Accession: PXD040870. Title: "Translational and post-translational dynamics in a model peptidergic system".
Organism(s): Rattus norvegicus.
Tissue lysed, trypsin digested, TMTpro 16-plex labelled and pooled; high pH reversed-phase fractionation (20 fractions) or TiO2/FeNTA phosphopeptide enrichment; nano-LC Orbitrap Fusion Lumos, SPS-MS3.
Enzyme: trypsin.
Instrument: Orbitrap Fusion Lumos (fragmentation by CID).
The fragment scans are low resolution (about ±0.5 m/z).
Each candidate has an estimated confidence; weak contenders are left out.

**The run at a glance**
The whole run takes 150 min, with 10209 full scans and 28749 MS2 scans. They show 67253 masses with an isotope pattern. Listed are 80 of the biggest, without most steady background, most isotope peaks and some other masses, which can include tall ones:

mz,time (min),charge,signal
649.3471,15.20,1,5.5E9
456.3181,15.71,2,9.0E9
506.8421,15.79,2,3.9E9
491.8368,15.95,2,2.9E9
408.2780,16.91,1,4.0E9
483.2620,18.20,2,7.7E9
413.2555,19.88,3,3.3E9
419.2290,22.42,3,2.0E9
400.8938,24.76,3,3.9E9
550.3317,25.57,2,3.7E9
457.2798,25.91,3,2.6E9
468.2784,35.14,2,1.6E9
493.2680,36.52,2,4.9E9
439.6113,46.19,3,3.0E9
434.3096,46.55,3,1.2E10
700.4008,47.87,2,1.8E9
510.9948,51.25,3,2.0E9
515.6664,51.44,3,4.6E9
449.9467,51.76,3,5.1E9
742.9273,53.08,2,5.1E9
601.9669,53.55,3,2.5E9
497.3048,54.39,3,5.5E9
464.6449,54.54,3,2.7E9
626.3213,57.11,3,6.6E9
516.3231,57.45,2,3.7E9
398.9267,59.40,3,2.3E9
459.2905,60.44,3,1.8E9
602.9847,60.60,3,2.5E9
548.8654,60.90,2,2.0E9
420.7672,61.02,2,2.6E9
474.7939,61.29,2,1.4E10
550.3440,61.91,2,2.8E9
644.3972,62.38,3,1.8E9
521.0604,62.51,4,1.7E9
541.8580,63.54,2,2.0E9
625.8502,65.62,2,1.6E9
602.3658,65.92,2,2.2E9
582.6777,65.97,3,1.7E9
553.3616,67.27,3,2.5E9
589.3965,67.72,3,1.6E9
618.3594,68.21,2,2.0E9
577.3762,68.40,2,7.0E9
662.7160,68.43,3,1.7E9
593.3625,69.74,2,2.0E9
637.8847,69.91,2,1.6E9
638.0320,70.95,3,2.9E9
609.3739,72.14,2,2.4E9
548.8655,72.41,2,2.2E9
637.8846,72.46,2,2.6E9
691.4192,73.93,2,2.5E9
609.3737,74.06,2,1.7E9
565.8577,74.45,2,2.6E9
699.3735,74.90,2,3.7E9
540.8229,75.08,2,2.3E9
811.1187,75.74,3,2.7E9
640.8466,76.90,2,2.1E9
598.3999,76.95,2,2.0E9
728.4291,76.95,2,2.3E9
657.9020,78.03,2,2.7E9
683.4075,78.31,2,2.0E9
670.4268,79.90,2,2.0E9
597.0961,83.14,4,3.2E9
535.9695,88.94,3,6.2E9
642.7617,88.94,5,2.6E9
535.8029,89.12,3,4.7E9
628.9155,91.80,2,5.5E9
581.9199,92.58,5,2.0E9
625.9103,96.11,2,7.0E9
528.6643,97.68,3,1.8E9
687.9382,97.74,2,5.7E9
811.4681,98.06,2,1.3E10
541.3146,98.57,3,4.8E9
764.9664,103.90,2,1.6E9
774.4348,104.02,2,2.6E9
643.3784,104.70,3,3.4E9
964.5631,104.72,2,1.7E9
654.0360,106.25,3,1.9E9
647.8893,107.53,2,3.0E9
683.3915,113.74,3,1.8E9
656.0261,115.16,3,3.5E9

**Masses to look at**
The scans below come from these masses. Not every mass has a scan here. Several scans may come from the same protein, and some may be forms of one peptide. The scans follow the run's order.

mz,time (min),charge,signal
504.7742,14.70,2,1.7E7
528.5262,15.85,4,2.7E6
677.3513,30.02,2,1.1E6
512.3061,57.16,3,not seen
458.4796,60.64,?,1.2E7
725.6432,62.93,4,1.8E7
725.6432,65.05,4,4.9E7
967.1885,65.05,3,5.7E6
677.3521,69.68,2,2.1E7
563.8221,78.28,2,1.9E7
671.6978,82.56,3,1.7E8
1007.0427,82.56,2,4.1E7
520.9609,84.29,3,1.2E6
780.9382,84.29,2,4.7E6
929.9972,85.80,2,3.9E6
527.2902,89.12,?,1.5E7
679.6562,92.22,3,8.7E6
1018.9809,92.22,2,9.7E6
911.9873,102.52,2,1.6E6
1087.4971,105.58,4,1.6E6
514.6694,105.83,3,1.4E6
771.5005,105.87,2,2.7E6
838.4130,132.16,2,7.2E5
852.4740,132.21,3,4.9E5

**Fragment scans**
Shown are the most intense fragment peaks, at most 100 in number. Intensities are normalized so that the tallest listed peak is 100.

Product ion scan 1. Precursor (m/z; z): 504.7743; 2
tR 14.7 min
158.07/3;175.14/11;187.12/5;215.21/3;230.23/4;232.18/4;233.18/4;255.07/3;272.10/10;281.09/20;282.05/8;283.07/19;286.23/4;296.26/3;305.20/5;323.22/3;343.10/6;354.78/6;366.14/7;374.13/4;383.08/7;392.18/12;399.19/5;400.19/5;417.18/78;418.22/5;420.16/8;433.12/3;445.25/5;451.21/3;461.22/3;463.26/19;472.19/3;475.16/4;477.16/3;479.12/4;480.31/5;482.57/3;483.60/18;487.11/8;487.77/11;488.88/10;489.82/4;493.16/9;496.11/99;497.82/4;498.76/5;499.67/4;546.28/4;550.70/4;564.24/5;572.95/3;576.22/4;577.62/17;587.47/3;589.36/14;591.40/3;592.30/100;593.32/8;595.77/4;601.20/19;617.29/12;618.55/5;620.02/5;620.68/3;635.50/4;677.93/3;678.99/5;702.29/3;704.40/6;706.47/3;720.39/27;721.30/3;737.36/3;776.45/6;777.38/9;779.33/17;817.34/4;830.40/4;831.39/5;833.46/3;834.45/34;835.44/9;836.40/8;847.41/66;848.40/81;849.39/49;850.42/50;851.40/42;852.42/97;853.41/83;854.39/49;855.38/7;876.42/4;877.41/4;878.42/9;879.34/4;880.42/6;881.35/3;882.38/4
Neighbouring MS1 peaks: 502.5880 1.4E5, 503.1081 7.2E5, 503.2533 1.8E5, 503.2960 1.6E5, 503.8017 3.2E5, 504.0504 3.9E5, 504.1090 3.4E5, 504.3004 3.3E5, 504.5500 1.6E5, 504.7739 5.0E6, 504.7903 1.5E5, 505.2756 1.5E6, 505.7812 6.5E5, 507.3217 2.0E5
Putative IDs:
1) (tmtpro)-SAGDAQR, probability 0.80
Fragment assignments:
y1	175.14
y3	374.13
y5	546.28
y6	617.29
b1	392.18
b2	463.26
b6	834.45
y1-NH3	158.07
y4-NH3	472.19
b2-H2O	445.25
b6-NH3	817.34
precursor-H2O(2+)	496.11
b6 isotope	835.44

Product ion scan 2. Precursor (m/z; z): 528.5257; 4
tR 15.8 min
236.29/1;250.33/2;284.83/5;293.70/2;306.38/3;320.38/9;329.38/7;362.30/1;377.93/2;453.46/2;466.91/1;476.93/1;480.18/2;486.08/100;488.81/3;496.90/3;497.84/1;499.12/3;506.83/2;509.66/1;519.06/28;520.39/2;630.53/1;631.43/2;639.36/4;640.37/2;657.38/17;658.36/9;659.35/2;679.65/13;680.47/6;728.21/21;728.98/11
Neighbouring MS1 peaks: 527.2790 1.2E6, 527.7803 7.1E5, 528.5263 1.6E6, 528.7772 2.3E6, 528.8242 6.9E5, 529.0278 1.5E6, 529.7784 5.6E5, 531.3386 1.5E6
Putative IDs:
1) (tmtpro)-GHSAPPGGPGPHQQQAGAR, probability 0.90
Fragment assignments:
y9(2+)	496.90
y14(2+)	679.65
y15(2+)	728.21
y15(3+)	486.08
b2	499.12
b2(2+)	250.33
b3(2+)	293.70
b4	657.38
b4(2+)	329.38
b5(2+)	377.93
b4-H2O	639.36
b4-H2O(2+)	320.38
b4 isotope	658.36

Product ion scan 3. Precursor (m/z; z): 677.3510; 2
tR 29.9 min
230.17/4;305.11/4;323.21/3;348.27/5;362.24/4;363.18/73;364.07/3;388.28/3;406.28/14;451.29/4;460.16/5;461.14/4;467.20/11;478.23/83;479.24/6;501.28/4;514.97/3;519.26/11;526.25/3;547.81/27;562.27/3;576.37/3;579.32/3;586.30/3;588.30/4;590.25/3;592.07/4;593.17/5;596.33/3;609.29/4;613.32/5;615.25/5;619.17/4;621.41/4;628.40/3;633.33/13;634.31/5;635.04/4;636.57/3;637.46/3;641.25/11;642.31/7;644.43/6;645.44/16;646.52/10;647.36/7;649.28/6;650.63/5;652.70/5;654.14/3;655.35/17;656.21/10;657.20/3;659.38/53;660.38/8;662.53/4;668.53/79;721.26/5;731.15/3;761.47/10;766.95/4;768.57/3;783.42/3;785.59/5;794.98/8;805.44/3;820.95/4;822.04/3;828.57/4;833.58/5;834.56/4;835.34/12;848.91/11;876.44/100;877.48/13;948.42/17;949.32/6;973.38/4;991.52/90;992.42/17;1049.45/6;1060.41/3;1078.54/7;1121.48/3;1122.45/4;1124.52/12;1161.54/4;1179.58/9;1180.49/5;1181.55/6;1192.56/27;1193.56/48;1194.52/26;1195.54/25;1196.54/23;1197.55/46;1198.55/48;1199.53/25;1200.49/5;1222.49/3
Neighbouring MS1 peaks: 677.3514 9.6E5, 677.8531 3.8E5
Putative IDs:
1) (tmtpro)-TLNQDDSTR, probability 0.99
Fragment assignments:
y3	363.18
y4	478.23
y5	593.17
y6	721.26
y7	835.34
y8	948.42
b1	406.28
b2	519.26
b3	633.33
b4	761.47
b5	876.44
b6	991.52
b7	1078.54
b8	1179.58
y4-H2O	460.16
b2-H2O	501.28
b6-H2O	973.38
b7-H2O	1060.41
b8-H2O	1161.54
precursor-H2O(2+)	668.53
y3 isotope	364.07
y4 isotope	479.24
b3 isotope	634.31
b5 isotope	877.48
y8 isotope	949.32
b6 isotope	992.42
b8 isotope	1180.49

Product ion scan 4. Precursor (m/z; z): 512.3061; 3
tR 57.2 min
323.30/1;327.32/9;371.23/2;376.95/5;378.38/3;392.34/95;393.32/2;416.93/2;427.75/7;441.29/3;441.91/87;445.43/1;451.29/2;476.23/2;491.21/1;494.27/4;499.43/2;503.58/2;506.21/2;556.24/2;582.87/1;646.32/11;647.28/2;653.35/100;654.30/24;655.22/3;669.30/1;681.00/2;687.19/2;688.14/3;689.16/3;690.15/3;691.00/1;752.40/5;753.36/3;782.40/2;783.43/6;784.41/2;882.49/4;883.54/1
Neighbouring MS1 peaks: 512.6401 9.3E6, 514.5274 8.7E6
Putative IDs:
1) (tmtpro)-LVEHVPGQPVR, probability 0.99
Fragment assignments:
y5	556.24
y6	653.35
y6(2+)	327.32
y7	752.40
y7(2+)	376.95
b3	646.32
b4	783.43
b4(2+)	392.34
b5	882.49
b5(2+)	441.91
b3 isotope	647.28
y6 isotope	654.30
b4 isotope	784.41
b5 isotope	883.54

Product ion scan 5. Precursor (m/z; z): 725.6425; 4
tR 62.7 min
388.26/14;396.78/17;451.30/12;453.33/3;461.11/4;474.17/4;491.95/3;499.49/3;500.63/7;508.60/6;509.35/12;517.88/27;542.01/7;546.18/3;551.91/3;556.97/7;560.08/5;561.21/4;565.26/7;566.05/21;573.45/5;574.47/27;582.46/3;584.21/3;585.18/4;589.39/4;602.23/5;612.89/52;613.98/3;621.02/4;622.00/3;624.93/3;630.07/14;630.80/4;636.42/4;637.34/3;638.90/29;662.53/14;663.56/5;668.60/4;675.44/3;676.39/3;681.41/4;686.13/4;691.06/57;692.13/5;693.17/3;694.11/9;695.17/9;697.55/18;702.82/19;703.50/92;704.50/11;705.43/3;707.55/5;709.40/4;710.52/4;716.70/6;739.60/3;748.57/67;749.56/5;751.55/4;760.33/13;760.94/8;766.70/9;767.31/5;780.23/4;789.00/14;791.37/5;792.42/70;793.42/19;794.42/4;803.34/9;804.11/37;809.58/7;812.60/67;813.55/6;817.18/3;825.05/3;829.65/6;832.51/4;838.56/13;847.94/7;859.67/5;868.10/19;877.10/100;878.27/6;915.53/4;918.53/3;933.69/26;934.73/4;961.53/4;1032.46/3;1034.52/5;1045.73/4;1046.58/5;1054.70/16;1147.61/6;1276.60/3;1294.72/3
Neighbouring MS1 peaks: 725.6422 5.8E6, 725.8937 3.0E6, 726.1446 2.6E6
Putative IDs:
1) NDEDQK(tmtpro)IEQDGVK(tmtpro)PEDK(tmtpro), probability 0.99
Fragment assignments:
y1	451.30
y4	792.42
y4(2+)	396.78
y5(2+)	612.89
y6(2+)	662.53
y7(2+)	691.06
y8(2+)	748.57
y9(2+)	812.60
y10(2+)	877.10
y11(2+)	933.69
b4	474.17
b5	602.23
b6	1034.52
b6(2+)	517.88
b7	1147.61
b7(2+)	574.47
b8	1276.60
b8(2+)	638.90
b9(2+)	702.82
b10(2+)	760.33
b11(2+)	789.00
b12(2+)	838.56
b13(2+)	1054.70
y10-H2O(2+)	868.10
b8-H2O(2+)	630.07
b9-H2O(2+)	694.11
y4 isotope	793.42

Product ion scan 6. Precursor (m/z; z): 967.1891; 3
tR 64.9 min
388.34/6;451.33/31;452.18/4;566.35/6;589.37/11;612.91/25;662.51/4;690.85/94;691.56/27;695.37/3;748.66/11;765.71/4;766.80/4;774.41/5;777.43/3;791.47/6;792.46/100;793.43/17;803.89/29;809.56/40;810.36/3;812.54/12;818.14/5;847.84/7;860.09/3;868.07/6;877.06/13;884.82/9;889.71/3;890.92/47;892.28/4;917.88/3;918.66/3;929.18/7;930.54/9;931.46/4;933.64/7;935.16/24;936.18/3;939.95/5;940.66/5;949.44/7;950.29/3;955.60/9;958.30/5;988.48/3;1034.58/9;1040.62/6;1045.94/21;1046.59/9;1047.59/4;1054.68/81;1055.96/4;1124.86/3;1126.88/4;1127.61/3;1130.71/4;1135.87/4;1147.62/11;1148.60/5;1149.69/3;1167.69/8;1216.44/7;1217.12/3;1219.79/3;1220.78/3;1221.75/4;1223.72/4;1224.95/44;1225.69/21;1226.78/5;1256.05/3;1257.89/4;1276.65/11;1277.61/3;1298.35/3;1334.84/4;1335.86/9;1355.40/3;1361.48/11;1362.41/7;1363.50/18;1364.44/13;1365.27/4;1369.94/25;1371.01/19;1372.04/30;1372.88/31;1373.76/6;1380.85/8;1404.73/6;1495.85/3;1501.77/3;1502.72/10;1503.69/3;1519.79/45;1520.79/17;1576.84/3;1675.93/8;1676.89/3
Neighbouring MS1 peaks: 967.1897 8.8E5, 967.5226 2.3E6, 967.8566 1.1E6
Same neutral mass as scan 5, at another charge, but 2 min later. Shared peaks include scan 5's y4, y5(2+), y6(2+), y7(2+), y8(2+), y9(2+), y10(2+) and y11(2+).
Putative IDs:
1) NDEDQK(tmtpro)IEQDGVK(tmtpro)PEDK(tmtpro), probability 0.99
Fragment assignments:
y1	451.33
y2	566.35
y3	695.37
y4	792.46
y5(2+)	612.91
y6(2+)	662.51
y7	1380.85
y7(2+)	690.85
y8	1495.85
y8(2+)	748.66
y9(2+)	812.54
y10(2+)	877.06
y11(2+)	933.64
y13(3+)	809.56
y15(2+)	1335.86
y15(3+)	890.92
b6	1034.58
b7	1147.62
b8	1276.65
b9	1404.73
b10	1519.79
b11	1576.84
b12	1675.93
b13(2+)	1054.68
b15(2+)	1167.69
b10-H2O	1501.77
b10-NH3	1502.72
b16(2+) or y5	1224.95
y1 isotope	452.18
y4 isotope	793.43
b7 isotope	1148.60
b8 isotope	1277.61
b10-NH3 isotope	1503.69
b10 isotope	1520.79
b12 isotope	1676.89

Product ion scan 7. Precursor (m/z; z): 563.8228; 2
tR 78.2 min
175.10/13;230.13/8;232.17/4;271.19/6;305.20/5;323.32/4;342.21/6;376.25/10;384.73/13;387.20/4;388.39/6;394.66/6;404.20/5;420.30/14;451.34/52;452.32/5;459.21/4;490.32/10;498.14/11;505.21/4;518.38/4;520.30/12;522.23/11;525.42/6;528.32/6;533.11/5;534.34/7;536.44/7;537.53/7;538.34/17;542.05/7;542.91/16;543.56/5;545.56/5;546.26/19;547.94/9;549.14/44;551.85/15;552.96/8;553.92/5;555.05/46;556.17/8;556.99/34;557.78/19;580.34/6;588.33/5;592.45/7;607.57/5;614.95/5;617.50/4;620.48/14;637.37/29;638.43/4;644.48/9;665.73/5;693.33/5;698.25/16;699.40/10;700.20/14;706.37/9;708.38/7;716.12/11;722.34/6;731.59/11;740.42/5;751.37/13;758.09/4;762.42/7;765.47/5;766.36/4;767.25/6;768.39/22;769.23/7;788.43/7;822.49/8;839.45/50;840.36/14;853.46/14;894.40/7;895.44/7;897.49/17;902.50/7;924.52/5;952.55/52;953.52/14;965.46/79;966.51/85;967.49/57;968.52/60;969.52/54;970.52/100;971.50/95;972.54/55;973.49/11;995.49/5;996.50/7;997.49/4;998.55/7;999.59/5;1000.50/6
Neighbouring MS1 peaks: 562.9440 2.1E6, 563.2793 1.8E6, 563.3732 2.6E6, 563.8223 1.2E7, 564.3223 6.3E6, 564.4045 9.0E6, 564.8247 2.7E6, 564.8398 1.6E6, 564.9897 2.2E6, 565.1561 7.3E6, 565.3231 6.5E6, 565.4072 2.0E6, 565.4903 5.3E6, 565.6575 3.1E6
Putative IDs:
1) (tmtpro)-ANFMAIR, probability 0.90
Fragment assignments:
y1	175.10
y6	751.37
b1	376.25
b4	768.39
b5	839.45
b6	952.55
y2-NH3	271.19
y3-NH3	342.21
b5-NH3	822.49
a4	740.42
a6	924.52
b2 or y4	490.32
y5 or b3	637.37
precursor-H2O(2+)	555.05
b4 isotope	769.23
b5 isotope	840.36
b6 isotope	953.52

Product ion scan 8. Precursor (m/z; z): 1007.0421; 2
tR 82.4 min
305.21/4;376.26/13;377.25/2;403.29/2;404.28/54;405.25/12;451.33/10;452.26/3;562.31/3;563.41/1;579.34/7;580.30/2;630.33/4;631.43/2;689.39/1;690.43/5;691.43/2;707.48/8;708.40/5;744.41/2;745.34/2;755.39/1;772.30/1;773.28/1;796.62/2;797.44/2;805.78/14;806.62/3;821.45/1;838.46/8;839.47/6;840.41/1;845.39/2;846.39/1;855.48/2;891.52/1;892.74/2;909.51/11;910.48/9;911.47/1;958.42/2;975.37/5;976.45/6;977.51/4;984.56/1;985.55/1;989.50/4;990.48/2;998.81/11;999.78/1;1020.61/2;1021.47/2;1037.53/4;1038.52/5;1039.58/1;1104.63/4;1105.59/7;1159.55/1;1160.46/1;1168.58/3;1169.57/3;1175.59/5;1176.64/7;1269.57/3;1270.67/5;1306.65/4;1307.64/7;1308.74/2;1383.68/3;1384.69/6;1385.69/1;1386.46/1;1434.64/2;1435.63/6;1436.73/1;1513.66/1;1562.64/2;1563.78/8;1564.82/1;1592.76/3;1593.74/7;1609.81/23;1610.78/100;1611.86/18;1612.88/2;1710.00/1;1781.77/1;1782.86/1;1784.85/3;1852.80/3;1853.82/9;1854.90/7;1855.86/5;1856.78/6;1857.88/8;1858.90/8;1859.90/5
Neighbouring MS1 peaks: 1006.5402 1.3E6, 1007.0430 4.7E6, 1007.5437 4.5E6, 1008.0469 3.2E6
Putative IDs:
1) (tmtpro)-VPENTMQAMQQK(tmtpro), probability 0.99
Fragment assignments:
y1	451.33
y2	579.34
y3	707.48
y4	838.46
y5	909.51
y6	1037.53
y7	1168.58
y8	1269.57
y9	1383.68
y11	1609.81
y11(2+)	805.78
b1	404.28
b3	630.33
b4	744.41
b5	845.39
b6	976.45
b7	1104.63
b8	1175.59
b9	1306.65
b10	1434.64
y2-NH3	562.31
y3-NH3	690.43
y11-NH3	1592.76
a1	376.26
precursor-NH3(2+)	998.81
b1 isotope	405.25
y1 isotope	452.26
y2 isotope	580.30
b3 isotope	631.43
y3-NH3 isotope	691.43
b5 isotope	846.39
b6 isotope	977.51
y7 isotope	1169.57

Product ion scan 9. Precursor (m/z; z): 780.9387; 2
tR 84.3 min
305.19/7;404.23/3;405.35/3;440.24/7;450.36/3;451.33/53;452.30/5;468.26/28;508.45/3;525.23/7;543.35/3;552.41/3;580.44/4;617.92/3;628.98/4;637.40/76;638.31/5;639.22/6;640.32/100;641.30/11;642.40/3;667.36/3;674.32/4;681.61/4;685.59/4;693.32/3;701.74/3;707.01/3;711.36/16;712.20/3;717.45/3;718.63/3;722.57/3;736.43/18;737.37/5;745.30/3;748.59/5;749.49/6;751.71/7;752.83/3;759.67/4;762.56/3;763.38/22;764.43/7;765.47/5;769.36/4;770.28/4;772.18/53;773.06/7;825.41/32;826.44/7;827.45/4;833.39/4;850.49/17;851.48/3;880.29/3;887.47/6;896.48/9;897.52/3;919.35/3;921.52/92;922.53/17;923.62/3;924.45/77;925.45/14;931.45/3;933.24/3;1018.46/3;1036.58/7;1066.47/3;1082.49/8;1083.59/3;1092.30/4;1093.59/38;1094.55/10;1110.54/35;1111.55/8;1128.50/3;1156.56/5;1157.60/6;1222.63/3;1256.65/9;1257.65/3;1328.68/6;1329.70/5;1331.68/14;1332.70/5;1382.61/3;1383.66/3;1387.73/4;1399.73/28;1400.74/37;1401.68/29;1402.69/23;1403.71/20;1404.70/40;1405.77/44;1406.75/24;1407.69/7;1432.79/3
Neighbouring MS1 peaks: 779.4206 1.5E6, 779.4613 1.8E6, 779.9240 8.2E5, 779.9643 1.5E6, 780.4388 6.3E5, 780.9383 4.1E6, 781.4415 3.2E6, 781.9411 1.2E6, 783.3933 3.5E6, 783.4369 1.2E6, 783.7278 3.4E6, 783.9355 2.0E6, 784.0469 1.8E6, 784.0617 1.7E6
Putative IDs:
1) (tmtpro)-YGN(deam)ANVWK(tmtpro), probability 0.99
Fragment assignments:
y1	451.33
y2	637.40
y3	736.43
y4	850.49
y5	921.52
y6	1036.58
y7	1093.59
b1	468.26
b2	525.23
b3	640.32
b4	711.36
b5	825.41
b6	924.45
b7	1110.54
b4-H2O	693.32
a1	440.24
a6	896.48
precursor-H2O(2+)	772.18
y1 isotope	452.30
y2 isotope	638.31
b3 isotope	641.30
b4 isotope	712.20
y3 isotope	737.37
b5 isotope	826.44
y4 isotope	851.48
y5 isotope	922.53
b6 isotope	925.45
y7 isotope	1094.55
b7 isotope	1111.55

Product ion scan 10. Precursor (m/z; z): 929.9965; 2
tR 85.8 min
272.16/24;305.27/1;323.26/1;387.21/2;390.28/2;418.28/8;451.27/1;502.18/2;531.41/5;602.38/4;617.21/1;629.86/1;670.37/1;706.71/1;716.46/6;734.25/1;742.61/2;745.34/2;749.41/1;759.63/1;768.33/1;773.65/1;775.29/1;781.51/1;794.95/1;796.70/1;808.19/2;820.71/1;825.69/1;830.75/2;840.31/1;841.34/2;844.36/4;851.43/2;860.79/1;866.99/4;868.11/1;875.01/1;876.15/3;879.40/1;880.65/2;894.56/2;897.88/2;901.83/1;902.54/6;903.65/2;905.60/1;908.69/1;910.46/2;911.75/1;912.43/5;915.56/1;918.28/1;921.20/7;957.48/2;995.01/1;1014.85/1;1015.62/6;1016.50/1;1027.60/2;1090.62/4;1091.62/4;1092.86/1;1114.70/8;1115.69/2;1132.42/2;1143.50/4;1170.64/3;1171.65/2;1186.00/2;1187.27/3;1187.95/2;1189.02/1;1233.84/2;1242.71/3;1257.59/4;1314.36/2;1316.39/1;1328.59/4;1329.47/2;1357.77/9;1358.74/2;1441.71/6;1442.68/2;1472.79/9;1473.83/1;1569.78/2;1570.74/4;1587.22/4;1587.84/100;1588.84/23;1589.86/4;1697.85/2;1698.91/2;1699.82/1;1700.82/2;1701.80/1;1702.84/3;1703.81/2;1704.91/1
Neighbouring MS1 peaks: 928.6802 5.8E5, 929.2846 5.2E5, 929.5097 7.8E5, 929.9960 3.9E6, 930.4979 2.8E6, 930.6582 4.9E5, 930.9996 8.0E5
Putative IDs:
1) (tmtpro)-ILANGEIVQDDDPR, probability 0.99
Fragment assignments:
y2	272.16
y6	745.34
y7	844.36
y8	957.48
y10	1143.50
y11	1257.59
y12	1328.59
y13	1441.71
b1	418.28
b2	531.41
b3	602.38
b4	716.46
b6	902.54
b7	1015.62
b8	1114.70
b9	1242.71
b10	1357.77
b11	1472.79
b12	1587.84
b12-NH3	1570.74
precursor-H2O(2+)	921.20
b6 isotope	903.65
b7 isotope	1016.50
b8 isotope	1115.69
y12 isotope	1329.47
b10 isotope	1358.74
y13 isotope	1442.68
b11 isotope	1473.83
b12 isotope	1588.84

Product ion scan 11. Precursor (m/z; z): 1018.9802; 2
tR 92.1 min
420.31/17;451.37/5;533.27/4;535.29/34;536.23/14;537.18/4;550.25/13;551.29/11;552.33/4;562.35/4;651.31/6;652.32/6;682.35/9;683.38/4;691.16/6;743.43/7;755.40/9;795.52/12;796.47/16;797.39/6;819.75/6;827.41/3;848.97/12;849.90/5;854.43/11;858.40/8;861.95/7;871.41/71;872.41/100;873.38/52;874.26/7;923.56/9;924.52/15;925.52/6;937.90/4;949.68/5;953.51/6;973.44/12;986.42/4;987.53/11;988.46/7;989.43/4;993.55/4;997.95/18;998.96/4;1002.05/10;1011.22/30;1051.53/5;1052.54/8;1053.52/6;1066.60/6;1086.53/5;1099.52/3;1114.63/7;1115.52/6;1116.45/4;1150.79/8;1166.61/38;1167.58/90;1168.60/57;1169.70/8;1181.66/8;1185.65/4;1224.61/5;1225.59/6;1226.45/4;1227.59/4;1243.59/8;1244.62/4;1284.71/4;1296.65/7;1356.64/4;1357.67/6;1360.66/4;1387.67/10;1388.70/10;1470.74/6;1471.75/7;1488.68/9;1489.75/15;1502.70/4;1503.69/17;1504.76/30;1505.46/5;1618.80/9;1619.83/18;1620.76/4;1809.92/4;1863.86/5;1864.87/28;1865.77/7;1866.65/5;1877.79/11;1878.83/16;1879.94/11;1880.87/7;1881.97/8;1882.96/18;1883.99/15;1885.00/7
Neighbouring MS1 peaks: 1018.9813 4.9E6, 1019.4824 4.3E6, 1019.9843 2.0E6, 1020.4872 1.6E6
Putative IDs:
1) (tmtpro)-DDFLQQN(deam)GYTPYDR, probability 0.99
Fragment assignments:
y4	550.25
y5	651.31
y7	871.41
y8	986.42
y9	1114.63
y12	1502.70
b1	420.31
b2	535.29
b3	682.35
b4	795.52
b5	923.56
b6	1051.53
b7	1166.61
y4-NH3	533.27
y6-H2O	796.47
y7-NH3	854.43
y10-H2O	1224.61
y10-NH3	1225.59
b10-NH3	1470.74
b2 isotope	536.23
b3 isotope	683.38
y10-NH3 isotope	1226.45

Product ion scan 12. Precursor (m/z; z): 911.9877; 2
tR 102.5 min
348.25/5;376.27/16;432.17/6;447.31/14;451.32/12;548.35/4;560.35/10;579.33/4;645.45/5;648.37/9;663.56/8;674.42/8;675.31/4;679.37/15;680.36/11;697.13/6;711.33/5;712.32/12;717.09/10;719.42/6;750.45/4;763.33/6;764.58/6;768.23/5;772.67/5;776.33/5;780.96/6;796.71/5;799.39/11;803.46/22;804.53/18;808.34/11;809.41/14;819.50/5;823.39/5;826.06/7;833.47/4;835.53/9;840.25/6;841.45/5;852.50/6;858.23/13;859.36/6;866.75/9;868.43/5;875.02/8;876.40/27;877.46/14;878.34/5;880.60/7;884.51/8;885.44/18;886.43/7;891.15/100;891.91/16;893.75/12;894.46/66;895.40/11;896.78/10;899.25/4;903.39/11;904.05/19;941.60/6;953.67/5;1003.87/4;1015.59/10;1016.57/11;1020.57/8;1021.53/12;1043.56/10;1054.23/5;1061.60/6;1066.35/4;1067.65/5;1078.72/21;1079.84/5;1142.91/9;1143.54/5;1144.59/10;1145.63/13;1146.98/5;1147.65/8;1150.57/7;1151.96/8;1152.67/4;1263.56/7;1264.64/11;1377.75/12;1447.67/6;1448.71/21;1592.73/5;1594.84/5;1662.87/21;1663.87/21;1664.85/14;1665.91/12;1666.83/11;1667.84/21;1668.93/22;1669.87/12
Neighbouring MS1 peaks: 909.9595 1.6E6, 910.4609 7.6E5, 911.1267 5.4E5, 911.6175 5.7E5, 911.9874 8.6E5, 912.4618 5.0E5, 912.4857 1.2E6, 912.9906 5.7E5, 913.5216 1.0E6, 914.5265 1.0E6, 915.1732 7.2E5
Putative IDs:
1) (tmtpro)-AALNELVEC(cam)VGSTR, probability 0.90
Fragment assignments:
y6	679.37
y7	808.34
y9	1020.57
y11	1263.56
y13	1447.67
b1	376.27
b2	447.31
b3	560.35
b4	674.42
b5	803.46
b7	1015.59
b8	1144.59
a1	348.25
b4 isotope	675.31

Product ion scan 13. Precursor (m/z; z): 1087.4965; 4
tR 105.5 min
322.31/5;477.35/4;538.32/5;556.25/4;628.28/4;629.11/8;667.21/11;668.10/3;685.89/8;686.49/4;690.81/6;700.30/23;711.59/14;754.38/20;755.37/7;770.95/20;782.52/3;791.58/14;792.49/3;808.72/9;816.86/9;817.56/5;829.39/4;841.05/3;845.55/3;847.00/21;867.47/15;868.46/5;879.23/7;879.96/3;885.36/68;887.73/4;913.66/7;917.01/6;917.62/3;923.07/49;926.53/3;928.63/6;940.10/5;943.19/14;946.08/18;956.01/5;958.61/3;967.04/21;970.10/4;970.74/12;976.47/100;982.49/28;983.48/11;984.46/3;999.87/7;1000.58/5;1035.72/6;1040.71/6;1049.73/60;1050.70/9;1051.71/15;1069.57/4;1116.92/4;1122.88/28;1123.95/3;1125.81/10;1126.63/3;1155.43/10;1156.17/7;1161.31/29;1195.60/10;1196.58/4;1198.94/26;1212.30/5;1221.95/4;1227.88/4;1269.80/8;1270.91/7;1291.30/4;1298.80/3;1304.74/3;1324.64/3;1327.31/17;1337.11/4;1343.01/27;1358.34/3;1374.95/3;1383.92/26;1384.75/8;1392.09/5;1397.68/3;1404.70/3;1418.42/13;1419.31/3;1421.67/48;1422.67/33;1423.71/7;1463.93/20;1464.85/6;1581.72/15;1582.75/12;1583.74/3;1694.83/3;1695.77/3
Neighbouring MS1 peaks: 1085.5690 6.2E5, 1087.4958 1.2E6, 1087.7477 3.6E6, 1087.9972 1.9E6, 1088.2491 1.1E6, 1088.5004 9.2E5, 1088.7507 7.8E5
Putative IDs:
1) (tmtpro)-GDAC(cam)K(tmtpro)DDFDHDNVPDIDDIC(cam)PENVDISETDFR, probability 0.99
Fragment assignments:
y2	322.31
y4	538.32
y5	667.21
y6	754.38
y7	867.47
y8	982.49
y10	1195.60
y11	1324.64
y12	1421.67
y12(2+)	711.59
y13	1581.72
y13(2+)	791.58
y14	1694.83
y19(2+)	1125.81
y23(2+)	1358.34
b2	477.35
b7(2+)	685.89
b9(2+)	816.86
b11(2+)	943.19
b13(2+)	1049.73
b16(2+)	1212.30
b16(3+)	808.72
b17(2+)	1269.80
b17(3+)	847.00
b18(2+)	1327.31
b19(2+)	1383.92
b19(3+)	923.07
b20(2+)	1463.93
b20(3+)	976.47
b22(3+)	1051.71
b24(3+)	1122.88
b26(3+)	1198.94
b30(3+)	1343.01
y12-NH3	1404.70
b18(3+) or b10(2+)	885.36
y5 isotope	668.10
y6 isotope	755.37
y7 isotope	868.46
y8 isotope	983.48
y10 isotope	1196.58
y12 isotope	1422.67
y13 isotope	1582.75
y14 isotope	1695.77

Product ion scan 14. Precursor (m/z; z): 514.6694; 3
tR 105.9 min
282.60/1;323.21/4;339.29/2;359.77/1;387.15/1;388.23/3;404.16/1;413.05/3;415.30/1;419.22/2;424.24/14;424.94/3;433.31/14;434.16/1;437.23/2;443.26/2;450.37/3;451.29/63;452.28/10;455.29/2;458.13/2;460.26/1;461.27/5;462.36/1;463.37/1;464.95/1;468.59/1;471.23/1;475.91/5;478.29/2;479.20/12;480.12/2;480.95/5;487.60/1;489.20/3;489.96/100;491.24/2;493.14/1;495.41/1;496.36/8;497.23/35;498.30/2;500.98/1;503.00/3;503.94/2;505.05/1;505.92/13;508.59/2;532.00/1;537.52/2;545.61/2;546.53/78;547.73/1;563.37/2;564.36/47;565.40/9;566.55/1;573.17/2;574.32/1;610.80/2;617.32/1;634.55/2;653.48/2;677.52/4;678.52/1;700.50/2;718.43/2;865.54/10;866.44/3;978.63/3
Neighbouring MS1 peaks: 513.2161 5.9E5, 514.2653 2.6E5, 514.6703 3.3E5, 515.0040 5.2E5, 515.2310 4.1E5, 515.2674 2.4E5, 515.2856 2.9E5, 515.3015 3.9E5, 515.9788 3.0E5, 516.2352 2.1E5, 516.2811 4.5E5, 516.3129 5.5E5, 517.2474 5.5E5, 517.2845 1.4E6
Putative IDs:
1) (tmtpro)-QLATFILK(tmtpro), probability 0.99
Fragment assignments:
y1	451.29
y2	564.36
y3	677.52
y4(2+)	413.05
b4	718.43
b5	865.54
b6	978.63
b6(2+)	489.96
b5-H2O(2+)	424.24
b6-H2O(2+)	480.95
b7-H2O(2+)	537.52
b1 or b5(2+)	433.31
y1 isotope	452.28
y2 isotope	565.40
y3 isotope	678.52
b5 isotope	866.44

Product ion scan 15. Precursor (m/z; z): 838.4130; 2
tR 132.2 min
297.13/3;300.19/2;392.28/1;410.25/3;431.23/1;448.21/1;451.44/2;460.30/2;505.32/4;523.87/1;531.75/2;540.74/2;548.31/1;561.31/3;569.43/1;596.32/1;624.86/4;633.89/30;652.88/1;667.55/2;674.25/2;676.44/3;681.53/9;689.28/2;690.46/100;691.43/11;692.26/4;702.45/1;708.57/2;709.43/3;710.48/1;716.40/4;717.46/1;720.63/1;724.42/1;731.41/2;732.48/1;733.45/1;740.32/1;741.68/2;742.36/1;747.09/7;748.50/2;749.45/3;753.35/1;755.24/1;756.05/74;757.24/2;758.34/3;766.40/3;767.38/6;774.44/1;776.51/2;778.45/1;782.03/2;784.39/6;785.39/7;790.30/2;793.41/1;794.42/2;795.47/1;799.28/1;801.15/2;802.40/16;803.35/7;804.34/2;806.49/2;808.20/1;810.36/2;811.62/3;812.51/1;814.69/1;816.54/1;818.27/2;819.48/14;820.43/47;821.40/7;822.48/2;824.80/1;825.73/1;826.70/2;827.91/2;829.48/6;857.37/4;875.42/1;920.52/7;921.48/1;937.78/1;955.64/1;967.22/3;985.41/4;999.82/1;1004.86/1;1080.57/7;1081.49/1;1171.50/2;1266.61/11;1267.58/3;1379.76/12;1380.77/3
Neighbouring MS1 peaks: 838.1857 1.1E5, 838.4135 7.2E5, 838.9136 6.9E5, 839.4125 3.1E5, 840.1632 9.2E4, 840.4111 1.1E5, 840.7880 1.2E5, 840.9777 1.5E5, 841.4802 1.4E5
Putative IDs:
1) (tmtpro)-SLWQTC(cam)GELMF, probability 0.99
Fragment assignments:
y2	297.13
y3	410.25
y7	857.37
y8	985.41
y9	1171.50
b2	505.32
b3	691.43
b4	819.48
b5	920.52
b6	1080.57
b8	1266.61
b9	1379.76
b4-NH3	802.40
precursor-H2O(2+)	829.48
b3 isotope	692.26
b4-NH3 isotope	803.35
b5 isotope	921.48
b6 isotope	1081.49
b9 isotope	1380.77

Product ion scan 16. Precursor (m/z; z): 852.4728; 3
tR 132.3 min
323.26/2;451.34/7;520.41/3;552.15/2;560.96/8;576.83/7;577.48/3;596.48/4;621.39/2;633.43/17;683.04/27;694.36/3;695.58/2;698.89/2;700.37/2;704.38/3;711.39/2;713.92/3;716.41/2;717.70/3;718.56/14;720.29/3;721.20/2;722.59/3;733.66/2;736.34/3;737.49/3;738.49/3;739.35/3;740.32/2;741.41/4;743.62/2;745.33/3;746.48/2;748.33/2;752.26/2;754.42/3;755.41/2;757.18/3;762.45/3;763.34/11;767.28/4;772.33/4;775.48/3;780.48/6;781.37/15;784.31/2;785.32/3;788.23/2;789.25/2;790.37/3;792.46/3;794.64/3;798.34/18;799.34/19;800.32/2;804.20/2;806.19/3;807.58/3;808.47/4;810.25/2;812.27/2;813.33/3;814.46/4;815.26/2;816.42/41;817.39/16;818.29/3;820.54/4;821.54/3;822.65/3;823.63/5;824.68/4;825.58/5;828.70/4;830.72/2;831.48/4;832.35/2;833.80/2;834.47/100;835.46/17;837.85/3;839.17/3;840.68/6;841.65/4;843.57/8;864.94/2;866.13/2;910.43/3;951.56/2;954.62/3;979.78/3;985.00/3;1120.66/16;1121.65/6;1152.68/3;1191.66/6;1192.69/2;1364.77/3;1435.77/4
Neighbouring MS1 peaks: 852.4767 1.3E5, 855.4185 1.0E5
Putative IDs:
1) (tmtpro)-DAAWYQLLVAPLSEDQK(tmtpro), probability 0.90
Fragment assignments:
y1	451.34
y3	694.36
y5	910.43
y7	1120.66
y7(2+)	560.96
y8	1191.66
b4	748.33
b7	1152.68
b8(2+)	633.43
b9	1364.77
b9(2+)	683.04
b10	1435.77
b10(2+)	718.56
y7 isotope	1121.65
y8 isotope	1192.69

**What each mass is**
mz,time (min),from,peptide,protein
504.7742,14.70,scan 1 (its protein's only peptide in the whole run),(tmtpro)-SAGDAQR (uncertain),"Pik3c2g, if the peptide is right (rests on one peptide)"
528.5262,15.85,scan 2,(tmtpro)-GHSAPPGGPGPHQQQAGAR,Fam241b
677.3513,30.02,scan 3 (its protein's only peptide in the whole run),(tmtpro)-TLNQDDSTR,Sp110 (rests on one peptide)
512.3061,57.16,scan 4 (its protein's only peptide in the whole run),(tmtpro)-LVEHVPGQPVR,Lama2 (rests on one peptide)
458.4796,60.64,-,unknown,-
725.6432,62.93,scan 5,NDEDQK(tmtpro)IEQDGVK(tmtpro)PEDK(tmtpro),Gap43
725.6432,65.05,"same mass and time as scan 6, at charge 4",NDEDQK(tmtpro)IEQDGVK(tmtpro)PEDK(tmtpro),Gap43
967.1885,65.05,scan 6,NDEDQK(tmtpro)IEQDGVK(tmtpro)PEDK(tmtpro),Gap43
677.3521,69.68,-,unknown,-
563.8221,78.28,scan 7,(tmtpro)-ANFMAIR,Gosr1
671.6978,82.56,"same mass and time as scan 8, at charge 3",(tmtpro)-VPENTMQAMQQK(tmtpro),Actn1
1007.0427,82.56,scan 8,(tmtpro)-VPENTMQAMQQK(tmtpro),Actn1
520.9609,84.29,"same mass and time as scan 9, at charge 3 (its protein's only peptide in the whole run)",(tmtpro)-YGN(deam)ANVWK(tmtpro),Ppp2ca (or a close relative) (rests on one peptide)
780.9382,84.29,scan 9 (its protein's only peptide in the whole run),(tmtpro)-YGN(deam)ANVWK(tmtpro),Ppp2ca (or a close relative) (rests on one peptide)
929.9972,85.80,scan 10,(tmtpro)-ILANGEIVQDDDPR,Fam241b
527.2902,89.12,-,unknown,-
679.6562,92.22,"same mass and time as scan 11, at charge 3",(tmtpro)-DDFLQQN(deam)GYTPYDR,Atp6v1a
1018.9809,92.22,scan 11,(tmtpro)-DDFLQQN(deam)GYTPYDR,Atp6v1a
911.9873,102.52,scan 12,(tmtpro)-AALNELVEC(cam)VGSTR,Ppp2r5b
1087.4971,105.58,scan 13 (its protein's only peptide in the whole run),(tmtpro)-GDAC(cam)K(tmtpro)DDFDHDNVPDIDDIC(cam)PENVDISETDFR,Thbs1 (rests on one peptide)
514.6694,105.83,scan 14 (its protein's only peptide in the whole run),(tmtpro)-QLATFILK(tmtpro),Galc (rests on one peptide)
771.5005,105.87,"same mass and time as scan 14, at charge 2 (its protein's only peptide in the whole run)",(tmtpro)-QLATFILK(tmtpro),Galc (rests on one peptide)
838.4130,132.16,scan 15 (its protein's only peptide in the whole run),(tmtpro)-SLWQTC(cam)GELMF,Dpp3 (rests on one peptide)
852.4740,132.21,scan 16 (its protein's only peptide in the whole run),(tmtpro)-DAAWYQLLVAPLSEDQK(tmtpro),Ipo8 (rests on one peptide)

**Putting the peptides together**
- Scans 2 and 10: 2 peptides of Similar to RIKEN cDNA 2010107G23 (Predicted), isoform CRA_a (Fam241b, F7EPJ6). These scans cover residues 4-17 and 37-55 of its 120 residues.